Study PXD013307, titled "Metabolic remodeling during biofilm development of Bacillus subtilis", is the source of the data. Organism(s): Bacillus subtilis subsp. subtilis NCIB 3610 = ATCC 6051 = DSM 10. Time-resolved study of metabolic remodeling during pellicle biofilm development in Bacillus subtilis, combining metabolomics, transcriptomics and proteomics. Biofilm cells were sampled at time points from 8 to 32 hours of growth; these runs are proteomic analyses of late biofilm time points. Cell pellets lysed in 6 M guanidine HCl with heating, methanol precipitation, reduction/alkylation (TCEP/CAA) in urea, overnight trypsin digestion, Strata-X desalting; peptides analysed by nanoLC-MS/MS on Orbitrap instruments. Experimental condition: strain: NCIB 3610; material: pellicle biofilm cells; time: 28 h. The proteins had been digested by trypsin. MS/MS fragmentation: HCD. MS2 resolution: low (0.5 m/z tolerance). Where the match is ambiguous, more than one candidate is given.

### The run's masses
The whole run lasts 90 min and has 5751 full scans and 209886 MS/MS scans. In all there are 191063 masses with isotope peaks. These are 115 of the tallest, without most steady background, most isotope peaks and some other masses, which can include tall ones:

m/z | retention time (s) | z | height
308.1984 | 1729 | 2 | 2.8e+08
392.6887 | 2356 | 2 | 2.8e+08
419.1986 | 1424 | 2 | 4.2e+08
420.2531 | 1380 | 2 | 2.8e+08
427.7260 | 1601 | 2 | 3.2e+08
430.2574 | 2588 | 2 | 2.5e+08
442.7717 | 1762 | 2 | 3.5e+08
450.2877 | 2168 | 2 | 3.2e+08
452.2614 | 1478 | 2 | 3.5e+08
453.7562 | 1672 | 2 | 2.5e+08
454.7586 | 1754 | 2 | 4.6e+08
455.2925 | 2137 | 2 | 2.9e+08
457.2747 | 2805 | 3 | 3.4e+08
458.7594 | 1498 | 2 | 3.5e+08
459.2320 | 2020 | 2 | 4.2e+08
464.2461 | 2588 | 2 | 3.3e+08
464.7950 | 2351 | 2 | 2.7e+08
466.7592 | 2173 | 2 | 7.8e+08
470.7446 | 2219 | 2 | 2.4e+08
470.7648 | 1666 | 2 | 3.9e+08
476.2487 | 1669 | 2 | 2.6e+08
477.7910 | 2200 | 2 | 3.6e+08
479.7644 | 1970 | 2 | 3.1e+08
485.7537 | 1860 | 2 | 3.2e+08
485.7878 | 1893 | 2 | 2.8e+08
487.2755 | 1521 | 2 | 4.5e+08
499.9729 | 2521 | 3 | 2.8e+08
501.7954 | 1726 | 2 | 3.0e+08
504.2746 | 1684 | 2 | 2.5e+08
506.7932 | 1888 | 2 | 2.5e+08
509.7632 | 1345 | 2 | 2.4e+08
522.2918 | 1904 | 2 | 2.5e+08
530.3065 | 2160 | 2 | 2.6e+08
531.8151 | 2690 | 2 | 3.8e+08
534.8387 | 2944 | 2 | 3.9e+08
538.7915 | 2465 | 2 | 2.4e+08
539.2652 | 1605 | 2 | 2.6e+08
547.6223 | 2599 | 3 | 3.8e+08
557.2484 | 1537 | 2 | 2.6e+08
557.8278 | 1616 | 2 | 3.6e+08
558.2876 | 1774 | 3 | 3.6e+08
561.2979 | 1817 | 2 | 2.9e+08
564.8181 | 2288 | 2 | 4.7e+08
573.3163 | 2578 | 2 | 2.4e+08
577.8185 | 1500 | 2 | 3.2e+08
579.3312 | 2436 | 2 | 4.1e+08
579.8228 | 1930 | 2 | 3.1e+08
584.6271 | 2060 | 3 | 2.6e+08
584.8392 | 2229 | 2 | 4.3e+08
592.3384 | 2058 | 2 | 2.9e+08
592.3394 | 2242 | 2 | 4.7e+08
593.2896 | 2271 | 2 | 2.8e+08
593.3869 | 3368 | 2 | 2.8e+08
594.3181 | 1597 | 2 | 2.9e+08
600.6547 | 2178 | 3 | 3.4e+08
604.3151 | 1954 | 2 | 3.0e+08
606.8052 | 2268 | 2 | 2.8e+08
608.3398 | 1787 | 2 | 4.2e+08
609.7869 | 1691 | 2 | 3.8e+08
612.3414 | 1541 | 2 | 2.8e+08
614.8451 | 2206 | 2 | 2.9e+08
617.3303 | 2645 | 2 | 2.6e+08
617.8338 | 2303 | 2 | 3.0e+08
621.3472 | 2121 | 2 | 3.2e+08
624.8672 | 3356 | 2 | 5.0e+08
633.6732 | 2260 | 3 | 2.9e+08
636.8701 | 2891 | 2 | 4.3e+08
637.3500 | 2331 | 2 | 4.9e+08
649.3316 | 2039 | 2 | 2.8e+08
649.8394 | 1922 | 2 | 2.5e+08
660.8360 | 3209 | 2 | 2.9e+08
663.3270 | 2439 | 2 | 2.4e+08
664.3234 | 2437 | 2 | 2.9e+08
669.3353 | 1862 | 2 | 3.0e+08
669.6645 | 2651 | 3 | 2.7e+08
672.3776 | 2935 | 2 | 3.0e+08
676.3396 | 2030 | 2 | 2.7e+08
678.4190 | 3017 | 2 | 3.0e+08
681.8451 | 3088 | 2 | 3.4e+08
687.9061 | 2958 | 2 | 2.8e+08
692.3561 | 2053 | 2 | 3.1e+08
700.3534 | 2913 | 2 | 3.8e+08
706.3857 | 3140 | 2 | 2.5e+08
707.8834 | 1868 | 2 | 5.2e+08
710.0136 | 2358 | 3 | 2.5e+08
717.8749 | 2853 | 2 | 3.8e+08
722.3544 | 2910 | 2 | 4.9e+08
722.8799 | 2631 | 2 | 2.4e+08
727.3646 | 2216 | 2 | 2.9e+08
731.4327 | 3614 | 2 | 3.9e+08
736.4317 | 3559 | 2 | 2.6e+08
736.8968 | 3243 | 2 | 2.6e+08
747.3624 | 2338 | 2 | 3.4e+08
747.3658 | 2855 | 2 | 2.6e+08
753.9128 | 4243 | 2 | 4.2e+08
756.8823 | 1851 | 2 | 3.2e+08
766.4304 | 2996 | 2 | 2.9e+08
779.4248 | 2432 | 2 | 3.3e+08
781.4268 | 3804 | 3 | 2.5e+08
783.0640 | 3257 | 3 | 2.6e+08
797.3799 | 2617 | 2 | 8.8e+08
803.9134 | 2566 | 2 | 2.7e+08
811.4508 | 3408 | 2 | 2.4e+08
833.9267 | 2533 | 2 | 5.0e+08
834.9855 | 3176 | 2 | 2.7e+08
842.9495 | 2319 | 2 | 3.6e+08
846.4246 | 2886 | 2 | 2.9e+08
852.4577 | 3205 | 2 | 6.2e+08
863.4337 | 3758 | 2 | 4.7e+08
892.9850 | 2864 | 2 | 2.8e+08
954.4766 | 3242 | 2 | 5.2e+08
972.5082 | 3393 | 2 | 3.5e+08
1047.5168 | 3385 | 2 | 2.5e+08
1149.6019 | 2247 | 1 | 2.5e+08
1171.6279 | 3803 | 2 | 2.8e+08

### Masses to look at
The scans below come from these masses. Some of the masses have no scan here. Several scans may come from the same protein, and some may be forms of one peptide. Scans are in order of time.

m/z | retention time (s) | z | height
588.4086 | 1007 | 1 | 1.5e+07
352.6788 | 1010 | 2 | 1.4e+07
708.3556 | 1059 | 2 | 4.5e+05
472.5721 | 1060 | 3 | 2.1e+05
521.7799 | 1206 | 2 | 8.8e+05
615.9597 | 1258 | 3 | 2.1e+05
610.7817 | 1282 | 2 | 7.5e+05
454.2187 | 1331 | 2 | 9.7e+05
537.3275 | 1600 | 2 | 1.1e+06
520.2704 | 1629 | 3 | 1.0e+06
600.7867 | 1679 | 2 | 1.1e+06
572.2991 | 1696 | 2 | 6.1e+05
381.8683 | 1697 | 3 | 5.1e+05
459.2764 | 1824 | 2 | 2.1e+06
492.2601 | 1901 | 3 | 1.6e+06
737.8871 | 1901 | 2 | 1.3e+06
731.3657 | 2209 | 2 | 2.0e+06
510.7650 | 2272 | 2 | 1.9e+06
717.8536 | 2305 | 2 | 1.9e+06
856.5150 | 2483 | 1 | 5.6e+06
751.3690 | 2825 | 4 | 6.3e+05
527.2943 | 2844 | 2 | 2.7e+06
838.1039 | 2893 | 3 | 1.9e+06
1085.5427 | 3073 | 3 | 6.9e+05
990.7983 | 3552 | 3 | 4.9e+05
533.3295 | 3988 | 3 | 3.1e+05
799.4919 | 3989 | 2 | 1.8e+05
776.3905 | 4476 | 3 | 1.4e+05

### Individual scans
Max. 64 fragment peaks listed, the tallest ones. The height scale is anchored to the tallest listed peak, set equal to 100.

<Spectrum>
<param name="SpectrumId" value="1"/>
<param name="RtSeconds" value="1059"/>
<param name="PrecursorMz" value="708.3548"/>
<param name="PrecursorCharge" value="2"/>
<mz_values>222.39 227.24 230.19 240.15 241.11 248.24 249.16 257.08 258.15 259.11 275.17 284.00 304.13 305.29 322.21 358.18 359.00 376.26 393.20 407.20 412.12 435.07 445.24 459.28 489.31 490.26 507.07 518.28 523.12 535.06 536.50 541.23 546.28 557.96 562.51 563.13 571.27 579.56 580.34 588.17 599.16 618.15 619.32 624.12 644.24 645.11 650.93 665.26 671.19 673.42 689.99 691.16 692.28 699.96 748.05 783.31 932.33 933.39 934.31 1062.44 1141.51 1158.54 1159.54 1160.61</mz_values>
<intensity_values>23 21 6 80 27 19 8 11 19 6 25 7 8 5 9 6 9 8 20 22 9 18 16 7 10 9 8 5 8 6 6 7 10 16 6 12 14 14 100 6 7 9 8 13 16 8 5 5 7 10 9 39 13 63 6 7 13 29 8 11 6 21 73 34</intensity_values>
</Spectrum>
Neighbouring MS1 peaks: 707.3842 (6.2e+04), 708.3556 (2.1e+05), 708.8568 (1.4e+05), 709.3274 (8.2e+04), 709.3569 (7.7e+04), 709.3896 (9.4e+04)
Top candidate: EKPEGQEELQTK (confidence 99%)
From: Polyketide synthase PksJ (pksJ, P40806)
Explained peaks:
* 240.15 = b2-H2O
* 248.24 = y2
* 258.15 = b2
* 358.18 = y3-H2O
* 376.26 = y3
* 489.31 = y4
* 523.12 = b5-H2O
* 541.23 = b5
* 618.15 = y5
* 932.33 = y8
* 1141.51 = y10-NH3
* 1158.54 = y10

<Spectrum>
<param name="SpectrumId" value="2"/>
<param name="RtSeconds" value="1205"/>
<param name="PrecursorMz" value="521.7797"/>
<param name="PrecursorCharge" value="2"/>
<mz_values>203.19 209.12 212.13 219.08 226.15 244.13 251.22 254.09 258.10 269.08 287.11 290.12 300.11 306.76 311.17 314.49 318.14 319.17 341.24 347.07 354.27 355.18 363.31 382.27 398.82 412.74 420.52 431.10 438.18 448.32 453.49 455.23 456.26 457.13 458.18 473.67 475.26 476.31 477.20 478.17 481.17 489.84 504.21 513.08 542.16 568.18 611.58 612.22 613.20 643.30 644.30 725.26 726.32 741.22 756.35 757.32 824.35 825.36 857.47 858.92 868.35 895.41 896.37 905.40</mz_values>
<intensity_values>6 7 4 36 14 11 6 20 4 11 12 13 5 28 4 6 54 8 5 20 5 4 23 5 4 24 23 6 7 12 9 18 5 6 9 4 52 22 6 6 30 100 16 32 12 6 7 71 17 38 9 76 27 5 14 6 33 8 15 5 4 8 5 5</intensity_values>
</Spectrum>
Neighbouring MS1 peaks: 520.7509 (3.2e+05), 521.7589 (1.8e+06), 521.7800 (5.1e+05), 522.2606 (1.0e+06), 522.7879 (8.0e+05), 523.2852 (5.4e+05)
Top candidate: ANTLTSPNPK (confidence 99%)
From: Polyketide synthase PksJ (pksJ, P40806)
Explained peaks:
* 226.15 = y2-H2O
* 244.13 = y2
* 269.08 = b3-H2O
* 287.11 = b3
* 341.24 = y3-NH3
* 382.27 = b4-H2O
* 438.18 = y4-NH3
* 455.23 = y4
* 456.26 = y4 isotope
* 513.08 = prec-H2O²⁺
* 542.16 = y5
* 643.30 = y6
* 644.30 = y6 isotope
* 756.35 = y7
* 757.32 = y7 isotope
* 857.47 = y8

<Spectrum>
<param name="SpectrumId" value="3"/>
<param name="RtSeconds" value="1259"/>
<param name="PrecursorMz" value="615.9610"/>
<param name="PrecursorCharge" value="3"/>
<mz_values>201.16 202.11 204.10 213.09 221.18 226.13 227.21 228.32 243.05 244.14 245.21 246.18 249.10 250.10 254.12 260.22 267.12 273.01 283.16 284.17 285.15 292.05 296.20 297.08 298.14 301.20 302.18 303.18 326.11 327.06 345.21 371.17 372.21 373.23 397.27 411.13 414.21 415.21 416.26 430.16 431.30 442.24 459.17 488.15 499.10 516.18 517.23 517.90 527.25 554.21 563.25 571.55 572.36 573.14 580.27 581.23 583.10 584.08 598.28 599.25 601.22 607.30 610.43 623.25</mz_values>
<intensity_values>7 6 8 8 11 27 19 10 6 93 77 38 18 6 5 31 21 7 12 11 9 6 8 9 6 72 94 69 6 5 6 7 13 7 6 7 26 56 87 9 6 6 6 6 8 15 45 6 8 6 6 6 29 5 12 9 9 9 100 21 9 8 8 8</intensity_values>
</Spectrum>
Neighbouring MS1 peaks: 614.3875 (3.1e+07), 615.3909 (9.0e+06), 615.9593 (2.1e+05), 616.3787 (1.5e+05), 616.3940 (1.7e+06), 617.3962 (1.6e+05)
Top candidate: EHYGNPDTDVNKTDIK (confidence 90%)
From: Polyketide synthase PksJ (pksJ, P40806)
Explained peaks:
* 244.14 = b4²⁺
* 249.10 = b2-H2O
* 260.22 = y2
* 267.12 = b2
* 301.20 = b5²⁺
* 416.26 = y11³⁺
* 430.16 = b3
* 517.23 = y9²⁺
* 601.22 = b5

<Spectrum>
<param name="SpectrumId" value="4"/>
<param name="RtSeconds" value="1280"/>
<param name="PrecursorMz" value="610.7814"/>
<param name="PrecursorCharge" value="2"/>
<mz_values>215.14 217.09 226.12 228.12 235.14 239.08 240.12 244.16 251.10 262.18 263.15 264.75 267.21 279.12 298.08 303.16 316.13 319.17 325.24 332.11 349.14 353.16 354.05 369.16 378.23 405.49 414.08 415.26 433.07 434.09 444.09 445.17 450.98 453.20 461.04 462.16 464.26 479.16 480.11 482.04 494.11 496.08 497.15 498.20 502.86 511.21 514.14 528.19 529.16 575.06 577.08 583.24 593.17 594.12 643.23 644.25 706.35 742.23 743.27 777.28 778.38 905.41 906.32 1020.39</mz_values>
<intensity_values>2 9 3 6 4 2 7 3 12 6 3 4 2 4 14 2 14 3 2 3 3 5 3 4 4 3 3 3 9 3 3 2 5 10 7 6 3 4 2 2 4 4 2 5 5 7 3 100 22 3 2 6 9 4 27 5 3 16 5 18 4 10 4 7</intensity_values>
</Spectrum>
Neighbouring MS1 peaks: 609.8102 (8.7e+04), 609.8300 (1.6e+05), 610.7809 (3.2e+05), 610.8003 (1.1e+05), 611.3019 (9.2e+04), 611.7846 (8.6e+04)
Top candidate: EADYVDPQQR (confidence 99%)
From: Polyketide synthase PksJ (pksJ, P40806)
Explained peaks:
* 298.08 = b3-H2O
* 303.16 = y2
* 316.13 = b3
* 453.20 = y7²⁺
* 461.04 = b4-H2O
* 479.16 = b4
* 528.19 = y4
* 529.16 = y4 isotope
* 643.23 = y5
* 644.25 = y5 isotope
* 742.23 = y6
* 743.27 = y6 isotope
* 905.41 = y7
* 906.32 = y7 isotope
* 1020.39 = y8

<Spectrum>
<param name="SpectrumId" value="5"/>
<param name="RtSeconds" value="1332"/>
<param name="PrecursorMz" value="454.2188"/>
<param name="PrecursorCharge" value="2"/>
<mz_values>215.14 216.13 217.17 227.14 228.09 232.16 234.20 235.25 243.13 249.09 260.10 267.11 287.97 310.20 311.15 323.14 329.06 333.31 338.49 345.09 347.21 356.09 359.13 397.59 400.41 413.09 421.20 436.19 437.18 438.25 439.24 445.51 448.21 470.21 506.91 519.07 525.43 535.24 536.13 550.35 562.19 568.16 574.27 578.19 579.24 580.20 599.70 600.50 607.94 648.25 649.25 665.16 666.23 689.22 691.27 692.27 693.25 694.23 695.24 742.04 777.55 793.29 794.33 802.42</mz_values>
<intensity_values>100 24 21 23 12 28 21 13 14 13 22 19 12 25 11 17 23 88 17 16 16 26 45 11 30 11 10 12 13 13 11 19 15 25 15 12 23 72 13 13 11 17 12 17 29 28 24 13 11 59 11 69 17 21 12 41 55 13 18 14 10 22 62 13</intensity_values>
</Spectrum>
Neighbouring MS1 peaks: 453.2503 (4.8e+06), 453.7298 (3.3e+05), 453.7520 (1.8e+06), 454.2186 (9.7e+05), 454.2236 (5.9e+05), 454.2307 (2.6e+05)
Top candidate: AGMLSTDGR (confidence 99%)
From: Polyketide synthase PksJ (pksJ, P40806)
Explained peaks:
* 232.16 = y2 or a3
* 260.10 = b3
* 347.21 = y3
* 445.51 = prec-H2O²⁺
* 448.21 = y4
* 535.24 = y5
* 536.13 = y5 isotope
* 648.25 = y6
* 649.25 = y6 isotope

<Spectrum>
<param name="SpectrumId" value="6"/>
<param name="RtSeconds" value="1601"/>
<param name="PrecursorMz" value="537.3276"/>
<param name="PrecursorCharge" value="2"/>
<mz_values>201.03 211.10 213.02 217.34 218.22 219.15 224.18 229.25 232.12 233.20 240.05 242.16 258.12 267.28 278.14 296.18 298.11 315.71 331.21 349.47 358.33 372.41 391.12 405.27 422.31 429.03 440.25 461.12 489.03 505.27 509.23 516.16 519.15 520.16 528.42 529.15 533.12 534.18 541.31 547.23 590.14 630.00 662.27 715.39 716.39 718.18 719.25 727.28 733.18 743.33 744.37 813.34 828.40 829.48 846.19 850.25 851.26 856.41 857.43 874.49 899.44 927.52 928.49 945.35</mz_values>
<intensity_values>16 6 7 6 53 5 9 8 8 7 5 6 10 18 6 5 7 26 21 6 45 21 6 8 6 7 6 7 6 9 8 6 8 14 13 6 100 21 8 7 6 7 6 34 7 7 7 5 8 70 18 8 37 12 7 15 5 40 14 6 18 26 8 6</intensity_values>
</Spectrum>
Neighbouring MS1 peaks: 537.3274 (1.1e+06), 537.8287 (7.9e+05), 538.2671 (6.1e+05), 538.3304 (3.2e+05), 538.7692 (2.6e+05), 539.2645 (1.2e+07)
Top candidate: RFTQPIIAK (confidence 99%)
From: Polyketide synthase PksJ (pksJ, P40806)
Explained peaks:
* 201.03 = y2-NH3
* 218.22 = y2
* 267.28 = b4²⁺
* 315.71 = b5²⁺
* 331.21 = y3
* 372.41 = b6²⁺
* 405.27 = b3
* 505.27 = a4
* 516.16 = b4-NH3
* 528.42 = prec-H2O²⁺
* 533.12 = b4
* 534.18 = b4 isotope
* 541.31 = y5
* 715.39 = a6
* 743.33 = b6
* 744.37 = b6 isotope
* 856.41 = b7
* 857.43 = b7 isotope
* 899.44 = y8-H2O or a8
* 927.52 = b8
* 928.49 = b8 isotope

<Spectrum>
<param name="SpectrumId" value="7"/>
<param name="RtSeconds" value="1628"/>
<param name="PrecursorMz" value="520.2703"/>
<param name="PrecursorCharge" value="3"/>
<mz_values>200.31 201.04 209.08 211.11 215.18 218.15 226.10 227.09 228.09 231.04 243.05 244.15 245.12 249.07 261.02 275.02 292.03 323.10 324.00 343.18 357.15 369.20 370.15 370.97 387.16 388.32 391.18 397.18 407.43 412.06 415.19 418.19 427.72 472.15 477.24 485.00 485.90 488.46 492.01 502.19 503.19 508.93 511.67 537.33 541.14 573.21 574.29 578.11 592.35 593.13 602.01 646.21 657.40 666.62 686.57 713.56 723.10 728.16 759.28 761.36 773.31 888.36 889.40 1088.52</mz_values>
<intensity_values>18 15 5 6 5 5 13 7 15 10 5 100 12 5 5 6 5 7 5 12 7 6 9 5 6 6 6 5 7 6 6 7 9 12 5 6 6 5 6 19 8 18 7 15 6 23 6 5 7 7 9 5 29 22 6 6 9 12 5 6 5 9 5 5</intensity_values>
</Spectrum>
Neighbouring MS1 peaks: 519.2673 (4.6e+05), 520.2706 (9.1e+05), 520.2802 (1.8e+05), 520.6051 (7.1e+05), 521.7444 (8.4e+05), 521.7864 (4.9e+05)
Top candidate: NLEEGKDSITEVPK (confidence 99%)
From: Polyketide synthase PksJ (pksJ, P40806)
Explained peaks:
* 211.11 = b2-NH3
* 226.10 = y2-H2O
* 228.09 = b2
* 244.15 = y2
* 343.18 = y3
* 357.15 = b3
* 387.16 = y7²⁺
* 472.15 = y4
* 508.93 = y9²⁺
* 537.33 = y10²⁺
* 573.21 = y5
* 574.29 = y5 isotope
* 602.01 = y11²⁺
* 657.40 = y12-H2O²⁺
* 666.62 = y12²⁺
* 723.10 = y13²⁺
* 773.31 = y7
* 888.36 = y8
* 889.40 = y8 isotope

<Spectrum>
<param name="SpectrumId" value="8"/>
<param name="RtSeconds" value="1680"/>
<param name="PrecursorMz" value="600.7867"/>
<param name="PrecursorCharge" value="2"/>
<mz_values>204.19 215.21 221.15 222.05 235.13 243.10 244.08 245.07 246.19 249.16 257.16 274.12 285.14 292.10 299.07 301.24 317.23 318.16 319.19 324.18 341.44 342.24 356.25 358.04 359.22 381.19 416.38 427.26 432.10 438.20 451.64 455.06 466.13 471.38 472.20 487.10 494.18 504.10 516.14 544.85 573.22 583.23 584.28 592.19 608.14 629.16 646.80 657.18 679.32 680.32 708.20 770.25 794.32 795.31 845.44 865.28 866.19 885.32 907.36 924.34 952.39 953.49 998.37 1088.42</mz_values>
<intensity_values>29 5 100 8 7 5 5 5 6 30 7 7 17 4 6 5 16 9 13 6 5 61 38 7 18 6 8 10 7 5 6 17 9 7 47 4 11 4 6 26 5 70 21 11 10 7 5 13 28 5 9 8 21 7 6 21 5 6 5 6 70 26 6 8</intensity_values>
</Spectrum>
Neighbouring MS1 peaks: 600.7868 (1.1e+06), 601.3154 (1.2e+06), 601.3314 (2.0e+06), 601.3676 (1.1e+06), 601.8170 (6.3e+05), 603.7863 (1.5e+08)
Top candidate: TFSADANGYVR (confidence 99%)
From: Polyketide synthase PksJ (pksJ, P40806)
Explained peaks:
* 221.15 = a2
* 249.16 = b2
* 257.16 = y2-NH3
* 274.12 = y2
* 494.18 = y4
* 504.10 = b5-H2O
* 608.14 = y5
* 679.32 = y6
* 680.32 = y6 isotope
* 794.32 = y7
* 795.31 = y7 isotope
* 865.28 = y8
* 866.19 = y8 isotope
* 952.39 = y9
* 953.49 = y9 isotope
* 998.37 = a10

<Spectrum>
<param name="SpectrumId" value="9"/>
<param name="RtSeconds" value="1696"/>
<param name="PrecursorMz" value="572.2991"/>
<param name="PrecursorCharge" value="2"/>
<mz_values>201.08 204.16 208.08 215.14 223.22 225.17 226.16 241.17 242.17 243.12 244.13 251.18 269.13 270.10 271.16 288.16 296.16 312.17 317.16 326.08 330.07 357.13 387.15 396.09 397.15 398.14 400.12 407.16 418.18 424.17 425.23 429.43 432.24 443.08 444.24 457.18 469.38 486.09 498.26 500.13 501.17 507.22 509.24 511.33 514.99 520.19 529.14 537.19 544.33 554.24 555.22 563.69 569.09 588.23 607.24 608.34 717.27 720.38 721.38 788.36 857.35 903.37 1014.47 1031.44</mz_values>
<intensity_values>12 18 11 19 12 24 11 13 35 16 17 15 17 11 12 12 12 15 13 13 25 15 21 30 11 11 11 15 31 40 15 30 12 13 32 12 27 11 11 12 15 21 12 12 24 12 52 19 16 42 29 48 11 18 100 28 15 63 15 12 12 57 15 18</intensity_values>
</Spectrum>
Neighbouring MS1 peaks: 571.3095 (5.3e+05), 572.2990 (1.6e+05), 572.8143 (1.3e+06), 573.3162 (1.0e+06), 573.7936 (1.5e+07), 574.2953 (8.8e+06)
Top candidate: DGNHIYGVIR (confidence 99%)
From: Polyketide synthase PksJ (pksJ, P40806)
Explained peaks:
* 269.13 = b3-H2O or b5²⁺
* 271.16 = y2-NH3
* 288.16 = y2
* 387.15 = y3
* 396.09 = a4
* 407.16 = b4-NH3
* 424.17 = b4
* 425.23 = b4 isotope
* 429.43 = y7²⁺
* 444.24 = y4
* 509.24 = a5
* 520.19 = b5-NH3
* 537.19 = b5
* 607.24 = y5
* 608.34 = y5 isotope
* 720.38 = y6
* 721.38 = y6 isotope
* 857.35 = y7

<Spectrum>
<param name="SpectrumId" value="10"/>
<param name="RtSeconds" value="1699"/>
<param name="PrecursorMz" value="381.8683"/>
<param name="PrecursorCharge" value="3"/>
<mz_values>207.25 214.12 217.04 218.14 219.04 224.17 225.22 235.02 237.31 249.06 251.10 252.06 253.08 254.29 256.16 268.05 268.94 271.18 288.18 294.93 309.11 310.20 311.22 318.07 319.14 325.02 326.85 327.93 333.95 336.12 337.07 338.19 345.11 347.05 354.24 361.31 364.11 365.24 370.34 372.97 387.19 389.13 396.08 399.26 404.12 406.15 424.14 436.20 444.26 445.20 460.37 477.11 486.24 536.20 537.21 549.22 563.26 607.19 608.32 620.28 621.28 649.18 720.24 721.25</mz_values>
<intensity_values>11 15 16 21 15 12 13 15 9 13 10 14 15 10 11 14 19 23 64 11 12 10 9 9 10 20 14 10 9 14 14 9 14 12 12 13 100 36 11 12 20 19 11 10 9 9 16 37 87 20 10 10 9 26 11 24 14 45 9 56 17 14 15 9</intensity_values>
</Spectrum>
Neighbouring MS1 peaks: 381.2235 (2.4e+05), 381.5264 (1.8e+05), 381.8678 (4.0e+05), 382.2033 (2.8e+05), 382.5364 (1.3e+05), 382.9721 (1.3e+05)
The same neutral mass as scan 9, in a different charge state and at about the same time. Shared peaks include that scan's b4, y2, y3, y4 and y5.
Top candidate: DGNHIYGVIR (confidence 99%)
From: Polyketide synthase PksJ (pksJ, P40806)
Explained peaks:
* 288.18 = y2
* 387.19 = y3
* 424.14 = b4
* 444.26 = y4
* 445.20 = y4 isotope
* 486.24 = y8²⁺
* 607.19 = y5
* 608.32 = y5 isotope

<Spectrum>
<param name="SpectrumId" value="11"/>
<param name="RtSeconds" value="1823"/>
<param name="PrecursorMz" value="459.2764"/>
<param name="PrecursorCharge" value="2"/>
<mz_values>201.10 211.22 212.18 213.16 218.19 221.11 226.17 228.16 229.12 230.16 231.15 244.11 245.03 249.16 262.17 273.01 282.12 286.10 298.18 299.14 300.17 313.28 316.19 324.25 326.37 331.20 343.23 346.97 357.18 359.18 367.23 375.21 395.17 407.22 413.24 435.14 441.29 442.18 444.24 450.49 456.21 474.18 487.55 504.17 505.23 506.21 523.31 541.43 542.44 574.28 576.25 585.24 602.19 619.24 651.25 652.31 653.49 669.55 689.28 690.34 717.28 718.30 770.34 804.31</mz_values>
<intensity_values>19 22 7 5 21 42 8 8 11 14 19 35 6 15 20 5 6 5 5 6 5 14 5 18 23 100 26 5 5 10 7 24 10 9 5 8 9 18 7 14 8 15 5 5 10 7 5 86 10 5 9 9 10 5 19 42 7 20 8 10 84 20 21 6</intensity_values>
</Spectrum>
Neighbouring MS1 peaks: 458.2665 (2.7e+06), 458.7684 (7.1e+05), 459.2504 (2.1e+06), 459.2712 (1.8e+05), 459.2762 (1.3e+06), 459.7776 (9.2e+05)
Compared with scan 6, the neutral mass is about 156.10 Da lighter. Shared peaks include that scan's y2, y3 and y5. Moved by the same mass: that scan's b3 to 249.16 (b2 here).
Top candidate: FTQPIIAK (confidence 99%)
From: Polyketide synthase PksJ (pksJ, P40806)
Explained peaks:
* 201.10 = y2-NH3
* 218.19 = y2
* 221.11 = a2
* 231.15 = b2-H2O
* 249.16 = b2
* 313.28 = y3-H2O
* 331.20 = y3
* 359.18 = b3-H2O
* 444.24 = y4
* 450.49 = prec-H2O²⁺
* 456.21 = b4-H2O
* 474.18 = b4
* 541.43 = y5
* 542.44 = y5 isotope
* 669.55 = y6
* 770.34 = y7

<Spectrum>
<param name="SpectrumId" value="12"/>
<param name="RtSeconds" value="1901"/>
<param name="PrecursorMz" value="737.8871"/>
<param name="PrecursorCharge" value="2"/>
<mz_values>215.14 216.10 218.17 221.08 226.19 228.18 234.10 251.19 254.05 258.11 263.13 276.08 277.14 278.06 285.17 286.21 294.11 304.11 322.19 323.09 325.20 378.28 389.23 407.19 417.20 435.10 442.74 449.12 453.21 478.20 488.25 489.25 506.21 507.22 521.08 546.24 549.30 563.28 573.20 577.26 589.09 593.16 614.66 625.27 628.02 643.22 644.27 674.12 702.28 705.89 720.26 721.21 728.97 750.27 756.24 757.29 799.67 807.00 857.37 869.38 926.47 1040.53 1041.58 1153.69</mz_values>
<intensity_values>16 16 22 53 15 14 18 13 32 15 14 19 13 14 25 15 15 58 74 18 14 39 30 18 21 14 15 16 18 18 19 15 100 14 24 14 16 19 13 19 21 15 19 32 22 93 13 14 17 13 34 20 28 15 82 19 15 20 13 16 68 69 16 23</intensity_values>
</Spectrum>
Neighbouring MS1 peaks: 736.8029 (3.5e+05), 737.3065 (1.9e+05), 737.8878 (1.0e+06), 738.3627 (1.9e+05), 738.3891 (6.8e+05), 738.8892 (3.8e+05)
Top candidate: YGTLNGIIHGAGSSK (confidence 99%)
From: Polyketide synthase PksJ (pksJ, P40806)
Explained peaks:
* 216.10 = y2-H2O
* 221.08 = b2
* 234.10 = y2
* 294.11 = a3
* 304.11 = b3-H2O
* 322.19 = b3
* 378.28 = y4
* 407.19 = a4
* 417.20 = b4-H2O
* 435.10 = b4
* 449.12 = y5
* 488.25 = y6-H2O
* 506.21 = y6
* 507.22 = y6 isotope
* 549.30 = b5
* 577.26 = y12²⁺
* 628.02 = y13²⁺
* 643.22 = y7
* 644.27 = y7 isotope
* 702.28 = b7-NH3
* 728.97 = prec-H2O²⁺
* 756.24 = y8
* 757.29 = y8 isotope
* 869.38 = y9
* 926.47 = y10
* 1040.53 = y11
* 1041.58 = y11 isotope
* 1153.69 = y12

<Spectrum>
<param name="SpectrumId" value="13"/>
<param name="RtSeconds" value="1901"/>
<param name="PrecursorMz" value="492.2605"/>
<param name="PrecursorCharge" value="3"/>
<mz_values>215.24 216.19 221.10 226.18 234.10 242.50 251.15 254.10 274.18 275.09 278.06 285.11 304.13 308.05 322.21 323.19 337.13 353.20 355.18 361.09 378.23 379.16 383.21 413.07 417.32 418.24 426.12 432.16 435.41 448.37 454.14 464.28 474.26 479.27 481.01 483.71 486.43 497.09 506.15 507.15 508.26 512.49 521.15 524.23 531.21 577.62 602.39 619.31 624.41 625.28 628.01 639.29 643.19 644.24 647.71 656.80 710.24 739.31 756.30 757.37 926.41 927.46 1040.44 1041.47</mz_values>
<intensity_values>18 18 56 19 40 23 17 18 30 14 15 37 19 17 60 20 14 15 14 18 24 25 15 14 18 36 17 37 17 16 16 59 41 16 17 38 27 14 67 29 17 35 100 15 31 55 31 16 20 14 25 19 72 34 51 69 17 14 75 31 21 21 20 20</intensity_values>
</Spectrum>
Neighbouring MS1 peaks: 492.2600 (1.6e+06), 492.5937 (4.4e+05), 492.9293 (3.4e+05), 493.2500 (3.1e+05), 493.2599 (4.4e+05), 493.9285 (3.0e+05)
Same neutral mass as scan 12, at another charge and at about the same time. Recurring here: that scan's y2, y4, y6, y7, y8, y10, y11 and y13²⁺.
Top candidate: YGTLNGIIHGAGSSK (confidence 99%)
From: Polyketide synthase PksJ (pksJ, P40806)
Explained peaks:
* 215.24 = y7³⁺
* 221.10 = b2
* 234.10 = y2
* 322.21 = y7²⁺ or b3
* 361.09 = y4-NH3
* 378.23 = y4
* 435.41 = y9²⁺
* 486.43 = prec-H2O³⁺
* 506.15 = y6
* 507.15 = y6 isotope
* 521.15 = y11²⁺
* 531.21 = b5-H2O
* 577.62 = y12²⁺ or b12²⁺
* 628.01 = y13²⁺
* 643.19 = y7
* 644.24 = y7 isotope
* 656.80 = y14²⁺
* 756.30 = y8
* 757.37 = y8 isotope
* 926.41 = y10
* 1040.44 = y11

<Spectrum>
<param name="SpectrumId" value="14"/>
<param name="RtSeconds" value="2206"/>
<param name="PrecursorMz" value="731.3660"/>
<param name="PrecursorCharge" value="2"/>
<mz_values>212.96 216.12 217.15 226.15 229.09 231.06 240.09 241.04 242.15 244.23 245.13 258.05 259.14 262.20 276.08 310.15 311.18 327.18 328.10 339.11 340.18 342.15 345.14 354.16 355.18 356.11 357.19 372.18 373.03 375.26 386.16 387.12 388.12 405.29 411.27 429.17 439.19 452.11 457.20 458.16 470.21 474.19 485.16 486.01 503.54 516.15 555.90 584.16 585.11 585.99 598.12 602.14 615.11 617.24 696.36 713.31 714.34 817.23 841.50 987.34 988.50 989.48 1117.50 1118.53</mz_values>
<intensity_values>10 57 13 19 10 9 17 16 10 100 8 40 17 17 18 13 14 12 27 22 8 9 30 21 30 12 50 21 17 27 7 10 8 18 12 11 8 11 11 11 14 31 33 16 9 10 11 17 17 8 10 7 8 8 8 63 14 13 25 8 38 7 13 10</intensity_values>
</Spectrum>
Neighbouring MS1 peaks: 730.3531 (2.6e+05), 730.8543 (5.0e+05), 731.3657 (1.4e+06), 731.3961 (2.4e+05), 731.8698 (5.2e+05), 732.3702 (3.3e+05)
Top candidate: TNEEFQEVLQPK (confidence 99%)
From: Polyketide synthase PksJ (pksJ, P40806)
Explained peaks:
* 216.12 = b2
* 226.15 = y2-H2O
* 244.23 = y2
* 327.18 = b3-H2O
* 328.10 = b3-NH3
* 345.14 = b3
* 354.16 = y3-H2O
* 355.18 = y3-NH3
* 357.19 = y6²⁺
* 372.18 = y3
* 457.20 = b4-NH3
* 474.19 = b4
* 485.16 = y4
* 696.36 = y6-NH3
* 713.31 = y6
* 714.34 = y6 isotope
* 841.50 = y7
* 988.50 = y8
* 989.48 = y8 isotope
* 1117.50 = y9
* 1118.53 = y9 isotope

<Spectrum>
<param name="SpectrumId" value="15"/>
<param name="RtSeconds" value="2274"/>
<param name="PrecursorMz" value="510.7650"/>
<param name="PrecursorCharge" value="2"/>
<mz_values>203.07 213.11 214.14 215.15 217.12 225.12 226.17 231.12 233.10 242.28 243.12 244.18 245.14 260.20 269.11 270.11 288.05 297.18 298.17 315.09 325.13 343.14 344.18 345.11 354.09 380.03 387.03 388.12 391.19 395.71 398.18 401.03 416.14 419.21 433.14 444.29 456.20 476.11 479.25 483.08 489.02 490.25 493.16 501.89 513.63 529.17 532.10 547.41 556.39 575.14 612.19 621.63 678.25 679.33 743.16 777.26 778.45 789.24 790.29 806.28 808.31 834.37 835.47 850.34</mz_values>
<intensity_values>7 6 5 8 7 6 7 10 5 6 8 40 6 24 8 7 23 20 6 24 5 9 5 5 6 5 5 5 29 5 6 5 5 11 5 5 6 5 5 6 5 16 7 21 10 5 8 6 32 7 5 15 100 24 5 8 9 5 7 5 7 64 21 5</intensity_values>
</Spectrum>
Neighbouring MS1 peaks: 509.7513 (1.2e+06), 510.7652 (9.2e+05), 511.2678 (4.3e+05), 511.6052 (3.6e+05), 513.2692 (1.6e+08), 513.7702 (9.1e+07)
Top candidate: GEGVGMVMLK (confidence 99%)
From: Polyketide synthase PksJ (pksJ, P40806)
Explained peaks:
* 243.12 = y2-NH3
* 244.18 = b3
* 260.20 = y2
* 315.09 = a4
* 325.13 = b4-H2O
* 343.14 = b4
* 391.19 = y3
* 490.25 = y4
* 501.89 = prec-H2O²⁺
* 612.19 = b7-H2O
* 678.25 = y6
* 679.33 = y6 isotope
* 777.26 = y7
* 834.37 = y8
* 835.47 = y8 isotope

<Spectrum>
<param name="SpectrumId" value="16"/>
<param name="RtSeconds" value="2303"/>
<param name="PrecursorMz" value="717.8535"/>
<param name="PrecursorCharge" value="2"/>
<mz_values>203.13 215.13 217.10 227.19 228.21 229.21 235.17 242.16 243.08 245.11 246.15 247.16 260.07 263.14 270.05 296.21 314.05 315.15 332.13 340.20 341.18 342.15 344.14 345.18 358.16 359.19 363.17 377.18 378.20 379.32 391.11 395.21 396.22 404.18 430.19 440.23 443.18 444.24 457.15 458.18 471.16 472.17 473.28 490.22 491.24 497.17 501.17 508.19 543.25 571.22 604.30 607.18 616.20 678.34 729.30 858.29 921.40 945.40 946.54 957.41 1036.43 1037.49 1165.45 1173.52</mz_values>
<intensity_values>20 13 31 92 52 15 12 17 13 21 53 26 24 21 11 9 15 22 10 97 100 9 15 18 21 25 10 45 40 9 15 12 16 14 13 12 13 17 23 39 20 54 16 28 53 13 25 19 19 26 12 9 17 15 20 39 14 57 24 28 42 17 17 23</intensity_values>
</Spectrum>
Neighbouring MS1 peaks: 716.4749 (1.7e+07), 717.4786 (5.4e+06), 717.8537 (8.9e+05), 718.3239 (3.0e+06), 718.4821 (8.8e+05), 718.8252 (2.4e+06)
Top candidate: TTGMVPMPTDSGLK (confidence 90%)
From: Polyketide synthase PksJ (pksJ, P40806)
Explained peaks:
* 203.13 = b2
* 242.16 = b3-H2O or y2-H2O
* 260.07 = b3 or y2
* 359.19 = y7²⁺
* 363.17 = a4
* 391.11 = b4
* 404.18 = y4
* 472.17 = b5-H2O
* 473.28 = b5-H2O isotope
* 490.22 = b5
* 501.17 = y5-H2O
* 945.40 = y9
* 946.54 = y9 isotope

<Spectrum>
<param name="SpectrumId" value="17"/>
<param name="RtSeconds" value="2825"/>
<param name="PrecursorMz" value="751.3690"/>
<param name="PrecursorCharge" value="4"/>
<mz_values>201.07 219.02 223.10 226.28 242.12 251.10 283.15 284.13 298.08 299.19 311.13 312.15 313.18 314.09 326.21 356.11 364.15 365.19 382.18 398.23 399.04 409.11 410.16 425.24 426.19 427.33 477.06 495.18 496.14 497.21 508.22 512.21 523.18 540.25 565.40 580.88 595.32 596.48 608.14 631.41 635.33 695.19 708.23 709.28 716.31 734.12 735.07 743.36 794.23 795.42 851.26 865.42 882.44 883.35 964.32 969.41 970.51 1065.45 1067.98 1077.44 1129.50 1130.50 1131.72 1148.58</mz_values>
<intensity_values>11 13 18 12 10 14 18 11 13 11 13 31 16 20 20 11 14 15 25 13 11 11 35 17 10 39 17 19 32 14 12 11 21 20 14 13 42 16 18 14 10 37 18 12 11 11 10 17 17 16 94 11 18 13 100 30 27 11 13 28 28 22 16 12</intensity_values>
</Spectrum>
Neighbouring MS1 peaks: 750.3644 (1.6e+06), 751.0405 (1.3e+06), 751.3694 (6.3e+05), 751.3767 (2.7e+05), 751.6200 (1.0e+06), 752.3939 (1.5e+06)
Top candidate: MSYFLNIHGPSEPVETAC(+57.02)SSSLVAIHR (confidence 99%)
From: Polyketide synthase PksJ (pksJ, P40806)
Explained peaks:
* 219.02 = b2
* 298.08 = y5²⁺
* 312.15 = y2
* 382.18 = b3
* 398.23 = y7²⁺
* 425.24 = y3
* 496.14 = y4
* 497.21 = y4 isotope
* 565.40 = y10²⁺
* 580.88 = b10²⁺
* 595.32 = y5
* 596.48 = y5 isotope
* 716.31 = y13²⁺
* 795.42 = y7
* 851.26 = b15²⁺
* 865.42 = y8-NH3
* 882.44 = y8
* 883.35 = y8 isotope
* 969.41 = y9
* 1067.98 = y20²⁺
* 1129.50 = y10
* 1130.50 = y10 isotope

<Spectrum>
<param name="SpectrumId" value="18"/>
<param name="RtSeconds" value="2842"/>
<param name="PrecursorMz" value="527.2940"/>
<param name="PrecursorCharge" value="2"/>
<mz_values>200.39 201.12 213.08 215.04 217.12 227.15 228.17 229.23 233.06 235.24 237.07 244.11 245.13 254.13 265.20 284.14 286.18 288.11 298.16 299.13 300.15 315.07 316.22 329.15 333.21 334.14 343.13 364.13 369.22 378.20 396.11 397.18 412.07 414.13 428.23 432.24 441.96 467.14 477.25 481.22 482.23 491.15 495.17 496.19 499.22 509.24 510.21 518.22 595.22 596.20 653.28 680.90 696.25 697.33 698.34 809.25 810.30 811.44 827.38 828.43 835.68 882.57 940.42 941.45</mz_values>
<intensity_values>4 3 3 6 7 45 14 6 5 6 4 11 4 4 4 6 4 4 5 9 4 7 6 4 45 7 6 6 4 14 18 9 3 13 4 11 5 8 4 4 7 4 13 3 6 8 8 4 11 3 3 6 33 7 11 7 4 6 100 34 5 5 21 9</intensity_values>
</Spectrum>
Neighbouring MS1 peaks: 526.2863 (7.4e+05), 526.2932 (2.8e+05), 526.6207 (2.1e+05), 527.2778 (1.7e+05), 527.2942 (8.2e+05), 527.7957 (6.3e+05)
Top candidate: LLMTYVWK (confidence 95%)
From: Polyketide synthase PksJ (pksJ, P40806)
Explained peaks:
* 227.15 = b2
* 298.16 = y4²⁺
* 333.21 = y2
* 414.13 = y3-H2O or y6²⁺
* 432.24 = y3
* 595.22 = y4
* 596.20 = y4 isotope
* 696.25 = y5
* 697.33 = y5 isotope
* 827.38 = y6
* 828.43 = y6 isotope
* 940.42 = y7
* 941.45 = y7 isotope

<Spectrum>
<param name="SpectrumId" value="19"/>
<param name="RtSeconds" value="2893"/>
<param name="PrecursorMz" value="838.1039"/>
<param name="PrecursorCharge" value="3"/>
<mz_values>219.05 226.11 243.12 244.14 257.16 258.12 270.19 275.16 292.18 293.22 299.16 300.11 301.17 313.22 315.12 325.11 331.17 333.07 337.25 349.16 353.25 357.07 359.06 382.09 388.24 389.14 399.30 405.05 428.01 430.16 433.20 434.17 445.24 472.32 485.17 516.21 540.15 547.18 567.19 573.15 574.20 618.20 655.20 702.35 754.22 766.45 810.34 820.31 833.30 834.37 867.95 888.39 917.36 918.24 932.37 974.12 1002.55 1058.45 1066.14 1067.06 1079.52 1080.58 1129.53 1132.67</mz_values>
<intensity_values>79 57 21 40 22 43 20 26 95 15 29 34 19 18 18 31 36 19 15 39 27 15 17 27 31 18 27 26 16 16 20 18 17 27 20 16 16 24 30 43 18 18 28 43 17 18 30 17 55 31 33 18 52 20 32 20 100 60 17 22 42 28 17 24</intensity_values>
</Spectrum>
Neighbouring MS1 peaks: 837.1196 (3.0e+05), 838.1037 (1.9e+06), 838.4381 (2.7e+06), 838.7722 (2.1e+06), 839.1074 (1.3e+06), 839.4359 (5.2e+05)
Top candidate: AFYQGIVSDKPQVFVMEGQLQK (confidence 99%)
From: Polyketide synthase PksJ (pksJ, P40806)
Explained peaks:
* 219.05 = b2
* 275.16 = y2
* 382.09 = b3
* 388.24 = y3
* 516.21 = y4
* 567.19 = b5
* 573.15 = y5
* 574.20 = y5 isotope
* 702.35 = y6
* 766.45 = y13²⁺
* 833.30 = y7
* 834.37 = y7 isotope
* 917.36 = y16²⁺
* 932.37 = y8
* 1066.14 = y19²⁺
* 1079.52 = y9
* 1080.58 = y9 isotope

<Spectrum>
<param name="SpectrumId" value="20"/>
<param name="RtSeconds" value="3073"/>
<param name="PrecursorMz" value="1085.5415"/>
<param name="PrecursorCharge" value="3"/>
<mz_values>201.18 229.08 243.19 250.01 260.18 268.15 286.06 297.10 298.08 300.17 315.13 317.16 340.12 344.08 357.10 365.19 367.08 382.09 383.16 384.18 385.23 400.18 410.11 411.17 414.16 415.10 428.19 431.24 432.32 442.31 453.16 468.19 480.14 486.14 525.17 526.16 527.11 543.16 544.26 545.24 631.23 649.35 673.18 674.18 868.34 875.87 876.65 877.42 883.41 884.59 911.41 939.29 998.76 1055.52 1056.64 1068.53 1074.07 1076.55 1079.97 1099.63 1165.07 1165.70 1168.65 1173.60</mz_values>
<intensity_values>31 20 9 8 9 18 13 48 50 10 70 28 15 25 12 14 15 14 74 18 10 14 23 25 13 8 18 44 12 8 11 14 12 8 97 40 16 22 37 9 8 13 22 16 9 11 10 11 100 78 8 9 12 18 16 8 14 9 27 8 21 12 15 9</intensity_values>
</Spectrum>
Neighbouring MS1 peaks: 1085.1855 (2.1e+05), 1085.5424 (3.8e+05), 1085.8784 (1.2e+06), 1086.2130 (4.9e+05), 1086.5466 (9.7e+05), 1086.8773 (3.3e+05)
Top candidate: QADIDPSTVTYIEAHGTGTELGDPIEINGLK (confidence 99%)
From: Polyketide synthase PksJ (pksJ, P40806)
Explained peaks:
* 260.18 = y2
* 297.10 = b3-H2O
* 298.08 = b3-NH3
* 300.17 = y3-NH3
* 315.13 = b3
* 317.16 = y3
* 400.18 = a4
* 410.11 = b4-H2O
* 411.17 = b4-NH3
* 414.16 = y4-NH3
* 428.19 = b4
* 431.24 = y4
* 432.32 = y4 isotope
* 442.31 = y8²⁺
* 525.17 = b5-H2O
* 526.16 = b5-H2O isotope
* 543.16 = b5
* 544.26 = y5
* 545.24 = y5 isotope
* 649.35 = y12²⁺
* 875.87 = y17²⁺
* 883.41 = y8
* 911.41 = y18²⁺
* 1055.52 = y10
* 1165.07 = y22²⁺
* 1168.65 = y11

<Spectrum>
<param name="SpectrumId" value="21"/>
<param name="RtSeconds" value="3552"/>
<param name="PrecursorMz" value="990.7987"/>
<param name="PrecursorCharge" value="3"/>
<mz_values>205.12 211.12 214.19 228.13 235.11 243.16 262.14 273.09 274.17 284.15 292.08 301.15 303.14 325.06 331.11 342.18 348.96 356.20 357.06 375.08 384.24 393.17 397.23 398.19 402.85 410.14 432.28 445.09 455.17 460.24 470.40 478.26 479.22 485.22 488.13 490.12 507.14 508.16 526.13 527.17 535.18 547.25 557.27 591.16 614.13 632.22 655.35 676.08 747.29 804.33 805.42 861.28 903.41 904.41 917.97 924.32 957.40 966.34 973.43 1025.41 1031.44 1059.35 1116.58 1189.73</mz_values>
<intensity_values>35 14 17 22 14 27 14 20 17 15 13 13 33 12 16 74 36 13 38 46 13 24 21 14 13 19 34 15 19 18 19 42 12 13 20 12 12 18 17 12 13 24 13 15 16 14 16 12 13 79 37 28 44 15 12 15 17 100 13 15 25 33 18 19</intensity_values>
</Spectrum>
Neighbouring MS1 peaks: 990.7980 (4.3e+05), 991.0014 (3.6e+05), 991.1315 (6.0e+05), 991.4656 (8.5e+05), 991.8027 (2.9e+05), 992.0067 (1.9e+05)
Top candidate: FGSTISFNWPLWEEGGMQVGAEDEKR (confidence 99%)
From: Polyketide synthase PksJ (pksJ, P40806)
Explained peaks:
* 205.12 = b2
* 292.08 = b3
* 303.14 = y2
* 375.08 = b4-H2O
* 393.17 = b4
* 402.85 = y7²⁺
* 432.28 = y3
* 478.26 = a5
* 547.25 = y4
* 747.29 = y6
* 804.33 = y7
* 805.42 = y7 isotope
* 903.41 = y8
* 904.41 = y8 isotope
* 966.34 = y17²⁺
* 1025.41 = b18-H2O²⁺
* 1031.44 = y9
* 1059.35 = y18²⁺
* 1189.73 = y20²⁺

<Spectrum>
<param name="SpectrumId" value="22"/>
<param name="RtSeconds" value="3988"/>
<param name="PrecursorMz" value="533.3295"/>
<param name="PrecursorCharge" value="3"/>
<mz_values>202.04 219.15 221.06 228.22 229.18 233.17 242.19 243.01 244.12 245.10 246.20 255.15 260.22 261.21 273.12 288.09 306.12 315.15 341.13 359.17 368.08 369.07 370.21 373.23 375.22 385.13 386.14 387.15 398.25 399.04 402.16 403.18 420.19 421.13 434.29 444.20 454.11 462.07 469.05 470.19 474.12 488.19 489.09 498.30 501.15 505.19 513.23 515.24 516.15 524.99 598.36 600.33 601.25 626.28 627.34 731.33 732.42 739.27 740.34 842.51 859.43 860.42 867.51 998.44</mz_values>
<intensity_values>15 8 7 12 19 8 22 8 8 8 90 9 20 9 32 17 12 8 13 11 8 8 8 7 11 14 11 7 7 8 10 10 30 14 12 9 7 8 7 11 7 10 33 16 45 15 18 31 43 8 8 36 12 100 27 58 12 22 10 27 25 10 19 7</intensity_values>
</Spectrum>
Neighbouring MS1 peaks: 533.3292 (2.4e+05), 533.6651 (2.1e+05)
Top candidate: KLEAALIQMVGAILK (confidence 99%)
From: Polyketide synthase PksJ (pksJ, P40806)
Explained peaks:
* 242.19 = b2 or y2-H2O
* 260.22 = y2
* 370.21 = b7²⁺
* 373.23 = y3
* 434.29 = b8²⁺
* 444.20 = y4
* 501.15 = y5
* 513.23 = b5
* 598.36 = a6
* 600.33 = y6
* 601.25 = y6 isotope
* 626.28 = b6
* 627.34 = b6 isotope
* 731.33 = y7
* 732.42 = y7 isotope
* 739.27 = b7
* 740.34 = b7 isotope
* 859.43 = y8
* 860.42 = y8 isotope
* 867.51 = b8
* 998.44 = b9

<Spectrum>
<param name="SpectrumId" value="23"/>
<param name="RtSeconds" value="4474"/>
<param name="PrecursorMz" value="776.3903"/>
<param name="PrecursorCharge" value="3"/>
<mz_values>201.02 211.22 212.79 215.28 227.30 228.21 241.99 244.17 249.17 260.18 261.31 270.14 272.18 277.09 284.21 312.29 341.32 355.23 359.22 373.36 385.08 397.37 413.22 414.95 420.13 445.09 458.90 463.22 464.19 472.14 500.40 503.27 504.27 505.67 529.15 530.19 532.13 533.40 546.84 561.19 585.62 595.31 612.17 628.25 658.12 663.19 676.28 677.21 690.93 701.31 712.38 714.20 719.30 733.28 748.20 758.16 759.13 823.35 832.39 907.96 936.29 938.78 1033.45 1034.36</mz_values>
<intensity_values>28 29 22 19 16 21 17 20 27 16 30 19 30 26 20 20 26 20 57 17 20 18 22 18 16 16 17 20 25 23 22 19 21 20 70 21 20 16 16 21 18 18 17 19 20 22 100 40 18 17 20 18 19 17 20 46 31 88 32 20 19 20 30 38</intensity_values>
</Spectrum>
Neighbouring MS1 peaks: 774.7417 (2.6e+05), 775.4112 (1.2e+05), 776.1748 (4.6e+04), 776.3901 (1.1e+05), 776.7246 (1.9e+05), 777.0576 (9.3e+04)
Top candidate: WGGFIDGVAEFDPLFFGISPR (confidence 75%); else WGGFIDGIADFDPLFFGISPR (confidence 25%)
Another sequence also explains some of the peaks.
From: Polyketide synthase PksJ (pksJ, P40806), if the peptide is right
Explained peaks (best match):
* 244.17 = b2
* 272.18 = y2
* 359.22 = y3
* 472.14 = y4
* 529.15 = y5
* 530.19 = y5 isotope
* 561.19 = b5
* 676.28 = y6 or b6
* 733.28 = b7
* 748.20 = y13²⁺
* 823.35 = y7
* 832.39 = b8
* 936.29 = y8
* 1033.45 = y9

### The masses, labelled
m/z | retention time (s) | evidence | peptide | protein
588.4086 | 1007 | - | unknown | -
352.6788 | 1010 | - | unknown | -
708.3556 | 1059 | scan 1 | EKPEGQEELQTK | pksJ
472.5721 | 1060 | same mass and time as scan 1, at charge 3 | EKPEGQEELQTK | pksJ
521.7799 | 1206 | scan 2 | ANTLTSPNPK | pksJ
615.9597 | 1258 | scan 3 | EHYGNPDTDVNKTDIK | pksJ
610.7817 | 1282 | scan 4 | EADYVDPQQR | pksJ
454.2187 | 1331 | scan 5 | AGMLSTDGR | pksJ
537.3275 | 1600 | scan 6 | RFTQPIIAK | pksJ
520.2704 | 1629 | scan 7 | NLEEGKDSITEVPK | pksJ
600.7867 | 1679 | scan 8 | TFSADANGYVR | pksJ
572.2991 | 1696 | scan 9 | DGNHIYGVIR | pksJ
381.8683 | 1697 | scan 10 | DGNHIYGVIR | pksJ
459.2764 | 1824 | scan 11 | FTQPIIAK | pksJ
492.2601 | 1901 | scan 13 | YGTLNGIIHGAGSSK | pksJ
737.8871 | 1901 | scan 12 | YGTLNGIIHGAGSSK | pksJ
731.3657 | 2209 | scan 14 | TNEEFQEVLQPK | pksJ
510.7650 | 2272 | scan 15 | GEGVGMVMLK | pksJ
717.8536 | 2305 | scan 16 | TTGMVPMPTDSGLK | pksJ
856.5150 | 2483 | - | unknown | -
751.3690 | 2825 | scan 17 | MSYFLNIHGPSEPVETAC(+57.02)SSSLVAIHR | pksJ
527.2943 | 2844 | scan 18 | LLMTYVWK | pksJ
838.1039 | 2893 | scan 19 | AFYQGIVSDKPQVFVMEGQLQK | pksJ
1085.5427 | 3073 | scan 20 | QADIDPSTVTYIEAHGTGTELGDPIEINGLK | pksJ
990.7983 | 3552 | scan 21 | FGSTISFNWPLWEEGGMQVGAEDEKR | pksJ
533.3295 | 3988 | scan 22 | KLEAALIQMVGAILK | pksJ
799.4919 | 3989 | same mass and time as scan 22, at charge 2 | KLEAALIQMVGAILK | pksJ
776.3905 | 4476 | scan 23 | WGGFIDGVAEFDPLFFGISPR (uncertain) | pksJ, if the peptide is right

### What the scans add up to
- Scans 1, 2, 3, 4, 5, 6, 7, 8, 9, 10, 11, 12, 13, 14, 15, 16, 17, 18, 19, 20, 21 and 22: 20 peptides of Polyketide synthase PksJ (pksJ, P40806). These scans cover residues 2928-2942, 2950-2961, 3022-3047, 3051-3086, 3115-3129, 3295-3306, 3320-3328, 3363-3376, 3383-3398, 3420-3437, 3494-3520, 3553-3561, 3564-3584, 3592-3601, 3611-3620 and 3632-3662 of its 5043 residues. Scan 23 may belong here too.